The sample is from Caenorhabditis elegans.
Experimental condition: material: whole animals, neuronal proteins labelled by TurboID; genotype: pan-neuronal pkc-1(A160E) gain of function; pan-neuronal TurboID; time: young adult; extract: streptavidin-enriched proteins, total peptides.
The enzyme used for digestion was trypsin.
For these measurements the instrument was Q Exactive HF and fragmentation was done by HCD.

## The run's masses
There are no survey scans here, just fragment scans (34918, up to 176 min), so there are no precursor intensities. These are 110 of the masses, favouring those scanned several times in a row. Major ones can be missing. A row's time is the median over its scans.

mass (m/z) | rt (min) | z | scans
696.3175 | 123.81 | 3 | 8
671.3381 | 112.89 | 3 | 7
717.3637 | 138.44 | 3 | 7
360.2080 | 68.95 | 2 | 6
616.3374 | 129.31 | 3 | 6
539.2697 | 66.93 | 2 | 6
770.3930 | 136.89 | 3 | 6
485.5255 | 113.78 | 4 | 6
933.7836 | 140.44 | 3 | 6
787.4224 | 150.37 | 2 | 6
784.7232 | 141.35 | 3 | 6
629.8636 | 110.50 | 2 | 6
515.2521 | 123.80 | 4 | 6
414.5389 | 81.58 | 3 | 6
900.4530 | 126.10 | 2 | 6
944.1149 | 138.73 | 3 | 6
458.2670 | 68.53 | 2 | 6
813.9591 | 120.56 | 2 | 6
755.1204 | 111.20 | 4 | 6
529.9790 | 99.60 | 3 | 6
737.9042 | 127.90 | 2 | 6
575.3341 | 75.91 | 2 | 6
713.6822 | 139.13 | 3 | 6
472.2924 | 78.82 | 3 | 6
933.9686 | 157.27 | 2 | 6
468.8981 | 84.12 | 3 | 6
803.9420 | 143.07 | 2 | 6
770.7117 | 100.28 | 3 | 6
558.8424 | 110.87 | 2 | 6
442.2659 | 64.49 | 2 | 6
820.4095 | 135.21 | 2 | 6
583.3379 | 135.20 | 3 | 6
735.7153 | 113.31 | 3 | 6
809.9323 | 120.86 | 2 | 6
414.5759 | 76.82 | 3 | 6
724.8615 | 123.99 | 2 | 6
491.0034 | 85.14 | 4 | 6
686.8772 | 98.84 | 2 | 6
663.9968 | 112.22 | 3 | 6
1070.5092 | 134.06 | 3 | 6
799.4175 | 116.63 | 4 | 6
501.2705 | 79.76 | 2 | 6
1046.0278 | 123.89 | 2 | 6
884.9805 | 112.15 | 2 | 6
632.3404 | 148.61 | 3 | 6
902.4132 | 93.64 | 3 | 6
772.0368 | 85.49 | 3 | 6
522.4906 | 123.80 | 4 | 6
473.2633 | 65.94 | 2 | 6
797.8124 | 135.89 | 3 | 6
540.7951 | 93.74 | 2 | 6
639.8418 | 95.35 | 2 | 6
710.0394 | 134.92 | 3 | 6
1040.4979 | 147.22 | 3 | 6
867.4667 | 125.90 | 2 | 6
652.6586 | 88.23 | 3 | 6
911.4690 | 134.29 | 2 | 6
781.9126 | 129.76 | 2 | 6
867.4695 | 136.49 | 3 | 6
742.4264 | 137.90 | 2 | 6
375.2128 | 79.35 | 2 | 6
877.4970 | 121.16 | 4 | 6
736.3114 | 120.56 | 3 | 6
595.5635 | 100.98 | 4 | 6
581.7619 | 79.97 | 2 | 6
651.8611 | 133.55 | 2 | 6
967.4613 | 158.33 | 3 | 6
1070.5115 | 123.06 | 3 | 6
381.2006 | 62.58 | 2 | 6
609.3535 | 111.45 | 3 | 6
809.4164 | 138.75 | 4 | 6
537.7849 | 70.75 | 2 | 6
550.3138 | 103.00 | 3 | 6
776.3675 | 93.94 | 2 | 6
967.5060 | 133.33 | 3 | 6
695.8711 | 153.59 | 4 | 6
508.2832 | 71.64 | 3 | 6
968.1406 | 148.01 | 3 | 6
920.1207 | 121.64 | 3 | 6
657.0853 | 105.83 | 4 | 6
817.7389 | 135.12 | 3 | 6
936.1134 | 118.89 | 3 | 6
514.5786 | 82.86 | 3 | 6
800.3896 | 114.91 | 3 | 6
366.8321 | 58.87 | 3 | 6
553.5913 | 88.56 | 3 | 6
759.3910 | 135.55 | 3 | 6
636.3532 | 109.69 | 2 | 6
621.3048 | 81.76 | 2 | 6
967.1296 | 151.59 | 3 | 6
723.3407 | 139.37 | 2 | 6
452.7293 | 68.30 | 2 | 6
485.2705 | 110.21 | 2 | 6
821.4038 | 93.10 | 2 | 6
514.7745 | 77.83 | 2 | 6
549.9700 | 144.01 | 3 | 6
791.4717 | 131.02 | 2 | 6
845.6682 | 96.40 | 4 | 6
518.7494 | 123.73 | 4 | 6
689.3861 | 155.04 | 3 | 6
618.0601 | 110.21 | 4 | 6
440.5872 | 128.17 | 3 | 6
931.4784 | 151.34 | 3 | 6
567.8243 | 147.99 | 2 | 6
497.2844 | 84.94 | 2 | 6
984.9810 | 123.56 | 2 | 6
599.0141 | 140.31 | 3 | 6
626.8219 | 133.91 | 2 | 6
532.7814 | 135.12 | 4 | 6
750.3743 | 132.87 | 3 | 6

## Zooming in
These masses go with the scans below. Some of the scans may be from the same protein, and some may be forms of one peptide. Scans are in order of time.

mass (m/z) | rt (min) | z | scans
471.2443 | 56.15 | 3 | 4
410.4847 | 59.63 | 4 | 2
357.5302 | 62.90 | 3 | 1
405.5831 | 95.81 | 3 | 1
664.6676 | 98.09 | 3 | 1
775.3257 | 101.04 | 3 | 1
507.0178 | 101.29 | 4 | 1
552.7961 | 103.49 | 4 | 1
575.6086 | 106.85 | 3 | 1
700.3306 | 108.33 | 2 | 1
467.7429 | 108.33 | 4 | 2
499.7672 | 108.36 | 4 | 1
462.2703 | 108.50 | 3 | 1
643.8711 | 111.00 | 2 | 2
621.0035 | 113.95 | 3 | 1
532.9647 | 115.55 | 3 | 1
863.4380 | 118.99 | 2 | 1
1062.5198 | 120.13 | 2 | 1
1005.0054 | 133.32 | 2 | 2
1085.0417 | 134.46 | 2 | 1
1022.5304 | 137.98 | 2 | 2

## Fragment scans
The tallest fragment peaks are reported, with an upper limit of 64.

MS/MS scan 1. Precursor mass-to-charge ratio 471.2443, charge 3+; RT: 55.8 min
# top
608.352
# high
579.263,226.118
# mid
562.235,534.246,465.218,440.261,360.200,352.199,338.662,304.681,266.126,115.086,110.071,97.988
Peptide candidates:
* HQAQNPQPAAPPR [firm]
Source protein: Prion-like (glutamine/asparagine-rich) domain bearing protein pqn-59 (pqn-59, O61708)
Explained peaks: 110.071: imm H, 226.118: internal PQ, 266.126: b2, 304.681: y6 2+, 338.662: b6 2+, 352.199: y3-NH3, 360.200: y7-NH3 2+, 440.261: y4, 465.218: b4, 562.235: b5-NH3, 579.263: b5, 608.352: y6

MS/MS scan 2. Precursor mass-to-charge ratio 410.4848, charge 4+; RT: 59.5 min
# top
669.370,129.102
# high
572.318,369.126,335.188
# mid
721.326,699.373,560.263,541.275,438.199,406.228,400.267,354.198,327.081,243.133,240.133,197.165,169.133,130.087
Peptide candidates:
* KIEQTEKLPGDRPK [good]
Source protein: Peptidyl-prolyl cis-trans isomerase 5 (cyn-5, P52013)
Explained peaks: 129.102: y1-H2O, 130.087: y1-NH3, 243.133: internal IE, 335.188: y6 2+, 400.267: y3, 406.228: parent-NH3 4+, 572.318: y5, 669.370: y6, 699.373: y12 2+

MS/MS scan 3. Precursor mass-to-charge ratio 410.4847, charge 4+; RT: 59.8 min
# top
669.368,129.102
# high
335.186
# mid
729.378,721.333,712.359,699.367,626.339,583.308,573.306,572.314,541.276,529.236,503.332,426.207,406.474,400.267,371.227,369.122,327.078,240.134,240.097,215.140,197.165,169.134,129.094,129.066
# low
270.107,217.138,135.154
The same precursor as scan 2 and at about the same time. Shared peaks include that scan's y3, y5, y6, y6 2+ and y12 2+.
Peptide candidates:
* KIEQTEKLPGDRPK [good]
Source protein: Peptidyl-prolyl cis-trans isomerase 5 (cyn-5, P52013)
Explained peaks: 129.102: y1-H2O, 270.107: internal PGD, 335.186: y6 2+, 371.227: b3, 400.267: y3, 426.207: internal PGDR, 572.314: y5, 583.308: b5-NH3, 626.339: y11-NH3 2+, 669.368: y6, 699.367: y12 2+, 712.359: b6-NH3, 729.378: b6

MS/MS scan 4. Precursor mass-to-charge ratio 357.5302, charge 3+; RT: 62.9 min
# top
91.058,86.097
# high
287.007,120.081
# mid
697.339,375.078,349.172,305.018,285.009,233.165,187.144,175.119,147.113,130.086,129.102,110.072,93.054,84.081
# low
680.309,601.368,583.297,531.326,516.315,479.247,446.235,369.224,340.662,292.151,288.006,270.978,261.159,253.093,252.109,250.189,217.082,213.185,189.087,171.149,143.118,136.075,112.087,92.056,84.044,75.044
Peptide candidates:
* LFINHNNAK [firm]
Source protein: alanine transaminase (C32F10.8, O01685)
Explained peaks: 84.081: imm K-NH3, 86.097: imm L/I, 110.072: imm H, 120.081: imm F, 129.102: y1-H2O, 130.086: y1-NH3, 147.113: y1, 233.165: a2, 252.109: internal NH, 261.159: b2, 292.151: y5 2+, 340.662: y6-NH3 2+, 349.172: y6 2+, 446.235: y4, 479.247: y8 2+, 583.297: y5, 680.309: y6-NH3, 697.339: y6

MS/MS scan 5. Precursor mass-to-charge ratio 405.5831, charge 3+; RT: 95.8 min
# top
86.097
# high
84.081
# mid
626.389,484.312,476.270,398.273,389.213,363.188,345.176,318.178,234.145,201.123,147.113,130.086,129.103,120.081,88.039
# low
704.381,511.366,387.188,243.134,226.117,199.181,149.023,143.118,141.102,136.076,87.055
Peptide candidates:
* KIVGIDLIESK [firm]
Source protein: Alcohol dehydrogenase class-3 (adh-5, Q17335)
Explained peaks: 84.081: imm K-NH3, 86.097: imm L/I, 88.039: imm D, 129.103: y1-H2O, 130.086: y1-NH3, 147.113: y1, 234.145: y2, 243.134: internal IE, 345.176: y3-H2O, 363.188: y3, 398.273: b4, 476.270: y4, 511.366: b5, 626.389: b6, 704.381: y6

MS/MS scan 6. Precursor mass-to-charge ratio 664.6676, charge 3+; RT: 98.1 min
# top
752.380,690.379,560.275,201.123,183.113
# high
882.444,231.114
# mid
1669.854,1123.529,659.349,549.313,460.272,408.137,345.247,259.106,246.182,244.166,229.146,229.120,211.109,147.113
Peptide candidates:
* EVNSERPVTEVYEDVVK [good]
Source protein: UMP-CMP kinase 1 (C29F7.3, O17622)
Explained peaks: 147.113: y1, 201.123: a2, 211.109: b2-H2O, 229.120: b2, 246.182: y2, 345.247: y3, 408.137: internal YED, 460.272: y4, 752.380: y6, 882.444: y15 2+, 1123.529: b10-H2O

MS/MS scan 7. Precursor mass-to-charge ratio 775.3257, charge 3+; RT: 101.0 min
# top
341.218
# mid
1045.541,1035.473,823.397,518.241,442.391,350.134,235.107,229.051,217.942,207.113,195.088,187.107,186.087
Peptide candidates:
* FSDFEGQFDDTPDEDEFRK [tentative]
Source protein: Serine/threonine-protein phosphatase 6 regulatory subunit (saps-1, B2D6K9), if the peptide is right
Explained peaks: 207.113: a2, 235.107: b2, 350.134: b3, 518.241: y8 2+, 823.397: y6, 1035.473: y8

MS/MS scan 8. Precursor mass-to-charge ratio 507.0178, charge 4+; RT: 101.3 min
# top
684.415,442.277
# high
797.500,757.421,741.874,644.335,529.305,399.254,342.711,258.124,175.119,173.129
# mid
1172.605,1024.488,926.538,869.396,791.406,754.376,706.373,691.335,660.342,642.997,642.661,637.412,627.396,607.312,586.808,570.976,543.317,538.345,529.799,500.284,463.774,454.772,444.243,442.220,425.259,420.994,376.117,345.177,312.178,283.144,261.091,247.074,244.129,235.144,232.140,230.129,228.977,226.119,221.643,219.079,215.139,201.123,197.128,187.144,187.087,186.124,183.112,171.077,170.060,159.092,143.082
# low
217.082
Peptide candidates:
* VTDKVYFDMEIGGKPIGR [firm]
Source protein: Peptidyl-prolyl cis-trans isomerase 5 (cyn-5, P52013)
Explained peaks: 173.129: a2, 175.119: y1, 183.112: b2-H2O, 186.124: internal GK, 201.123: b2, 217.082: internal TD, 219.079: internal DM-CO, 221.643: y4 2+, 232.140: y2, 244.129: internal DK, 247.074: internal DM, 261.091: internal ME, 342.711: y7 2+, 345.177: b6-NH3 2+, 376.117: internal DME, 399.254: y8 2+, 442.277: y4, 444.243: b4, 454.772: y9-H2O 2+, 463.774: y9 2+, 529.305: y10 2+, 543.317: b5, 586.808: y11 2+, 627.396: y6, 642.661: y17 3+, 660.342: y12 2+, 684.415: y7, 706.373: b6, 741.874: y13 2+, 791.406: y14 2+, 797.500: y8, 926.538: y9, 1172.605: y11

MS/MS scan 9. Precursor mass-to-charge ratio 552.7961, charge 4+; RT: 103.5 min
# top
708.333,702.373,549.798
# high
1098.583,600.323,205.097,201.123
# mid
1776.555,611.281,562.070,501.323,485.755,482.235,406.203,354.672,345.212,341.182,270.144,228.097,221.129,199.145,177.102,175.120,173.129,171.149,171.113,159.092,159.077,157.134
Peptide candidates:
* ASSLLYGLGFTPDEQKRPTK [good]
Source protein: ABC transporter domain-containing protein (abcf-3, Q20306)
Explained peaks: 159.077: b2, 171.113: internal GL, 173.129: internal SL-CO, 177.102: internal GF-CO, 201.123: internal SL, 205.097: internal GF, 228.097: b3-H2O, 341.182: b4-H2O, 345.212: y3, 501.323: y4, 549.798: y9 2+, 600.323: y10 2+, 702.373: y12 2+, 1098.583: y9

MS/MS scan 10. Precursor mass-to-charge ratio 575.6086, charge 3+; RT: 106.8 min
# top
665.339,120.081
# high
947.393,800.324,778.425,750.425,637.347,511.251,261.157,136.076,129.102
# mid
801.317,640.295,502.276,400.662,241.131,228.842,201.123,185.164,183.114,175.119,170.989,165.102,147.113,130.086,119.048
Peptide candidates:
* TRPFYIFC[Carbamidomethyl]ESYGGK [firm]
Source protein: Retinoid-inducible serine carboxypeptidase (CELE_Y32F6A.5, G5EDP0)
Explained peaks: 120.081: imm F, 129.102: y1-H2O, 130.086: y1-NH3, 136.076: imm Y, 147.113: y1, 241.131: b2-NH3, 261.157: y3, 400.662: y7 2+, 502.276: b4, 511.251: y5, 637.347: a5, 640.295: y6, 665.339: b5, 750.425: a6, 778.425: b6, 800.324: y7, 947.393: y8

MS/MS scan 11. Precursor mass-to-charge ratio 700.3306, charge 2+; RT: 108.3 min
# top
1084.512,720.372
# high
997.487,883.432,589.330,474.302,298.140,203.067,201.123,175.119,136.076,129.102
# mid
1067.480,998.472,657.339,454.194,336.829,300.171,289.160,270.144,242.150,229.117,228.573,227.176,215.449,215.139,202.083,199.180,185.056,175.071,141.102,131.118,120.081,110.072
Peptide candidates:
* DSLSNYMDTVVR [firm]
Source protein: Retinoid-inducible serine carboxypeptidase (CELE_Y32F6A.5, G5EDP0)
Explained peaks: 136.076: imm Y, 175.071: a2, 175.119: y1, 185.056: b2-H2O, 201.123: internal SL, 202.083: internal SN, 203.067: b2, 298.140: b3-H2O, 474.302: y4, 589.330: y5, 720.372: y6, 883.432: y7, 997.487: y8, 1067.480: y9-NH3, 1084.512: y9

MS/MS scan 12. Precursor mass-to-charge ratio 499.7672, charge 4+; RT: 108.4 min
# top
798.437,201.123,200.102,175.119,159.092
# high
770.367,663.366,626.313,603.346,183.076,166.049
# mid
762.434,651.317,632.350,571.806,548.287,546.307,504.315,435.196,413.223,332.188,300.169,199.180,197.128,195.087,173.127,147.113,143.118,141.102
Peptide candidates:
* KFLNEIC[Carbamidomethyl]TDIVHLHTR [good]
Source protein: ABC transporter domain-containing protein (abcf-3, Q20306)
Explained peaks: 175.119: y1, 332.188: y5 2+, 413.223: y3, 546.307: y9 2+, 626.313: y10 2+, 632.350: b5, 663.366: y5, 762.434: y6

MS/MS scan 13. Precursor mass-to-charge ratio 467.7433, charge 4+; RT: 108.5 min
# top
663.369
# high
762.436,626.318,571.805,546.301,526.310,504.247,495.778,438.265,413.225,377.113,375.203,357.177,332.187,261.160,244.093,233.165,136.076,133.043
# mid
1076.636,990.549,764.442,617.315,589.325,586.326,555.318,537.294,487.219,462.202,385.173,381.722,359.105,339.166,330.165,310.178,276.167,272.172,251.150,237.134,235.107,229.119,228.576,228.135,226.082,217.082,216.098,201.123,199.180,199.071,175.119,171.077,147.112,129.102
Against scan 12, the neutral mass is about 128.10 Da lighter. Recurring here: scan 12's y1, y3, y5, y5 2+, y6, y9 2+ and y10 2+. Moved by the same mass: scan 12's b5 to 504.247 (b4 here).
Peptide candidates:
* FLNEIC[Carbamidomethyl]TDIVHLHTR [firm]
Source protein: ABC transporter domain-containing protein (abcf-3, Q20306)
Explained peaks: 133.043: imm C(cam), 175.119: y1, 199.071: internal TD-H2O, 201.123: internal DI-CO, 216.098: internal NE-CO, 217.082: internal TD, 226.082: internal NE-H2O, 228.135: internal LN, 229.119: internal DI, 233.165: a2, 237.134: internal VH, 244.093: internal NE, 251.150: internal HL, 261.160: b2, 276.167: y2, 330.165: internal TDI, 332.187: y5 2+, 339.166: internal LNE-H2O, 357.177: internal LNE, 375.203: b3, 377.113: internal C[Carbamidomethyl]TD, 381.722: y6 2+, 413.225: y3, 438.265: y7 2+, 487.219: b4-NH3, 495.778: y8 2+, 504.247: b4, 526.310: y4, 537.294: y9-H2O 2+, 546.301: y9 2+, 617.315: y10-H2O 2+, 626.318: y10 2+, 663.369: y5, 762.436: y6, 990.549: y8

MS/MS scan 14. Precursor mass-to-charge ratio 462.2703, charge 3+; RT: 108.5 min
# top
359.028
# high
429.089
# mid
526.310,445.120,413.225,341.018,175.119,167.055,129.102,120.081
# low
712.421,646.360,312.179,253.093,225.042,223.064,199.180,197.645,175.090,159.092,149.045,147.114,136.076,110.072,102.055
Peptide candidates:
* KLLIDEFITHR [firm]
Source protein: Alcohol dehydrogenase class-3 (adh-5, Q17335)
Explained peaks: 102.055: imm E, 110.072: imm H, 120.081: imm F, 175.119: y1, 312.179: y2, 413.225: y3, 526.310: y4, 712.421: b6

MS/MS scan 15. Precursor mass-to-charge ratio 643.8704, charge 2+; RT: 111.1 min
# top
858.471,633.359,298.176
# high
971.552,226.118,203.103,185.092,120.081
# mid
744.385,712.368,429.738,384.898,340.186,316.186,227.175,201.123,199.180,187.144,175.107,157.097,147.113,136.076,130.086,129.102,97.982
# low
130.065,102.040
Peptide candidates:
* TTILPQPELFK [firm]
Source protein: alanine transaminase (C32F10.8, O01685)
Explained peaks: 120.081: imm F, 129.102: y1-H2O, 130.086: y1-NH3, 147.113: y1, 175.107: a2, 185.092: b2-H2O, 199.180: internal IL-CO, 203.103: b2, 226.118: internal PQ, 227.175: internal IL, 298.176: b3-H2O, 316.186: b3, 340.186: internal PEL, 429.738: y7 2+, 633.359: y5, 712.368: internal PQPELF, 744.385: y6-NH3, 858.471: y7, 971.552: y8

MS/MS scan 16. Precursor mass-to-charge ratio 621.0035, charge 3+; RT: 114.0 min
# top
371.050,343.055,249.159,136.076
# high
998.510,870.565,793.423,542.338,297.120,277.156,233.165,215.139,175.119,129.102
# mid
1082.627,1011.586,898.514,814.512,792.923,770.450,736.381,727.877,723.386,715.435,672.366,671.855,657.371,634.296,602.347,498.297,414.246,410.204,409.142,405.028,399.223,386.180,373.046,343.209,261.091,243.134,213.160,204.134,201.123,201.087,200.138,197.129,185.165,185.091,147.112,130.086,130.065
Peptide candidates:
* LYIEMEALQLDKAPAR [firm]
Source protein: ABC transporter domain-containing protein (abcf-3, Q20306)
Explained peaks: 136.076: imm Y, 175.119: y1, 200.138: internal KA, 201.087: internal EA, 215.139: internal IE-CO, 243.134: internal IE, 249.159: a2, 261.091: internal EM, 277.156: b2, 343.209: y3, 414.246: y4, 542.338: y5, 657.371: y6, 671.855: y12 2+, 727.877: y13-NH3 2+, 736.381: y13 2+, 770.450: y7, 792.923: y14 2+, 898.514: y8, 1011.586: y9, 1082.627: y10

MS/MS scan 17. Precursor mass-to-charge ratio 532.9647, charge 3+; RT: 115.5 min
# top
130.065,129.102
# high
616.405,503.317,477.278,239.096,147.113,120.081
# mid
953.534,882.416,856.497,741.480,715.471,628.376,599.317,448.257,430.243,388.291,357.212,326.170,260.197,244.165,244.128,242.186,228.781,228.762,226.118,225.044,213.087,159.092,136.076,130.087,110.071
Peptide candidates: unknown

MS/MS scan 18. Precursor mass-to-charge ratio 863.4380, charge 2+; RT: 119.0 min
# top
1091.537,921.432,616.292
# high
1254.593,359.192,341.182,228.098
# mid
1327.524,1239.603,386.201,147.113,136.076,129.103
Peptide candidates:
* ASSLLYGLGFTPDEQK [good]
Source protein: ABC transporter domain-containing protein (abcf-3, Q20306)
Explained peaks: 129.103: y1-H2O, 136.076: imm Y, 147.113: y1, 228.098: b3-H2O, 341.182: b4-H2O, 359.192: b4, 386.201: y3-H2O, 616.292: y5, 921.432: y8, 1091.537: y10, 1254.593: y11

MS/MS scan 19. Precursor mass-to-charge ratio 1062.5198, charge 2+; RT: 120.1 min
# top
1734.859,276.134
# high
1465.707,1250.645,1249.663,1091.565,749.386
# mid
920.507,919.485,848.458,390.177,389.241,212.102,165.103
Peptide candidates:
* FQNPATSESATAAVC[Carbamidomethyl]SLLEK [good]
Source protein: Exportin-T (xpo-3, W6RQY2)
Explained peaks: 212.102: internal NP, 276.134: b2, 389.241: y3, 390.177: b3, 749.386: y6, 848.458: y7, 919.485: y8, 1091.565: y10, 1249.663: y12, 1465.707: y14, 1734.859: y17

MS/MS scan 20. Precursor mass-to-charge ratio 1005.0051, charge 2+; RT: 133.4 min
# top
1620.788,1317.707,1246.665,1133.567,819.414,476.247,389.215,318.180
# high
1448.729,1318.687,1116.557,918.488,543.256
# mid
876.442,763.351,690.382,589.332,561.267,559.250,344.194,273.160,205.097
Peptide candidates:
* FGLAGDMALQSVETLSGGQK [firm]
Source protein: ABC transporter domain-containing protein (abcf-3, Q20306)
Explained peaks: 205.097: b2, 318.180: b3, 389.215: b4, 476.247: y5, 543.256: b6-H2O, 561.267: b6, 589.332: y6, 690.382: y7, 763.351: b8, 819.414: y8, 876.442: b9, 918.488: y9, 1116.557: y11-NH3, 1133.567: y11, 1246.665: y12, 1317.707: y13, 1448.729: y14, 1620.788: b16

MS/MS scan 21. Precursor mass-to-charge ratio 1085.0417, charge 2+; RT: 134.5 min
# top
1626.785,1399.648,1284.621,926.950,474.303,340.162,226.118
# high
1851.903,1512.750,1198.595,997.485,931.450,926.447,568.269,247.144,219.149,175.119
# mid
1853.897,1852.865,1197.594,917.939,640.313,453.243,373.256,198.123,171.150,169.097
Compared with scan 11, the neutral mass is about 769.42 Da heavier. Shared peaks include that scan's y1, y4 and y8.
Peptide candidates:
* FVAPQNLDSLSNYMDTVVR [good]
Source protein: Retinoid-inducible serine carboxypeptidase (CELE_Y32F6A.5, G5EDP0)
Explained peaks: 169.097: internal AP, 175.119: y1, 198.123: internal PQ-CO, 219.149: a2, 226.118: internal PQ, 247.144: b2, 340.162: internal PQN, 373.256: y3, 453.243: internal PQNL, 474.303: y4, 568.269: internal PQNLD, 640.313: b6-NH3, 917.939: y16-NH3 2+, 926.447: y16 2+, 926.950: y16 2+ M+1, 997.485: y8, 1197.594: y10, 1198.595: y10 M+1, 1284.621: y11, 1399.648: y12, 1512.750: y13, 1626.785: y14, 1851.903: y16

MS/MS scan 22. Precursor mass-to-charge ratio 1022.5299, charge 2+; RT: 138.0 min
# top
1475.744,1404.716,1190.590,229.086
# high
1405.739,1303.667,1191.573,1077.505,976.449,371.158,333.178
Peptide candidates:
* VTGPDVATLLTNASEELGEK [good]
Source protein: Protein transport protein sec-16A.1 (sec-16A.1, P34643)
Explained peaks: 333.178: y3, 976.449: y9, 1077.505: y10, 1190.590: y11, 1303.667: y12, 1404.716: y13, 1475.744: y14

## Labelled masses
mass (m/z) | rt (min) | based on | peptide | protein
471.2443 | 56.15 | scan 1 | HQAQNPQPAAPPR | pqn-59
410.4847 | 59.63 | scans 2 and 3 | KIEQTEKLPGDRPK | cyn-5
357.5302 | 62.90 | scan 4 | LFINHNNAK | C32F10.8
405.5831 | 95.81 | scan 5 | KIVGIDLIESK | adh-5
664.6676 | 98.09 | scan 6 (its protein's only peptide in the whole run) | EVNSERPVTEVYEDVVK | C29F7.3 (rests on one peptide)
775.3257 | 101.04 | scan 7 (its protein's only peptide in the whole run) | FSDFEGQFDDTPDEDEFRK (uncertain) | saps-1, if the peptide is right (rests on one peptide)
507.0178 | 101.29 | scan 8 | VTDKVYFDMEIGGKPIGR | cyn-5
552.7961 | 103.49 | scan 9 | ASSLLYGLGFTPDEQKRPTK | abcf-3
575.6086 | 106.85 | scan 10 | TRPFYIFC[Carbamidomethyl]ESYGGK | Retinoid-inducible serine carboxypeptidase (G5EDP0)
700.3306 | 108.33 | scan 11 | DSLSNYMDTVVR | Retinoid-inducible serine carboxypeptidase (G5EDP0)
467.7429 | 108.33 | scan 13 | FLNEIC[Carbamidomethyl]TDIVHLHTR | abcf-3
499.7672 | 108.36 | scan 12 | KFLNEIC[Carbamidomethyl]TDIVHLHTR | abcf-3
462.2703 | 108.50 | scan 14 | KLLIDEFITHR | adh-5
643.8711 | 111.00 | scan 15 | TTILPQPELFK | C32F10.8
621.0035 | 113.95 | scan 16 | LYIEMEALQLDKAPAR | abcf-3
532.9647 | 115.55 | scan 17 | unassigned | -
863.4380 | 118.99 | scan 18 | ASSLLYGLGFTPDEQK | abcf-3
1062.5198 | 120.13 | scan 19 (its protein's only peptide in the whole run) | FQNPATSESATAAVC[Carbamidomethyl]SLLEK | xpo-3 (rests on one peptide)
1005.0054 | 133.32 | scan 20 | FGLAGDMALQSVETLSGGQK | abcf-3
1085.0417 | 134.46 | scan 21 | FVAPQNLDSLSNYMDTVVR | Retinoid-inducible serine carboxypeptidase (G5EDP0)
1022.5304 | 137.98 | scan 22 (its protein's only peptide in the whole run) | VTGPDVATLLTNASEELGEK | sec-16A.1 (rests on one peptide)

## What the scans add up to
- Scans 2, 3 and 8: 2 peptides of Peptidyl-prolyl cis-trans isomerase 5 (cyn-5, P52013). These scans cover residues 27-44 and 166-179 of its 204 residues.
- Scans 4 and 15: 2 peptides of alanine transaminase (C32F10.8, O01685). These scans cover residues 179-187 and 476-486 of its 504 residues.
- Scans 5 and 14: 2 peptides of Alcohol dehydrogenase class-3 (adh-5, Q17335). These scans cover residues 221-231 and 346-356 of its 384 residues.
- Scans 9, 12, 13, 16, 18 and 20: 6 peptides of ABC transporter domain-containing protein (abcf-3, Q20306). These scans cover residues 296-331, 390-405 and 602-621 of its 712 residues.
- Scans 10, 11 and 21: 3 peptides of Retinoid-inducible serine carboxypeptidase (CELE_Y32F6A.5, G5EDP0). These scans cover residues 149-162 and 293-311 of its 445 residues.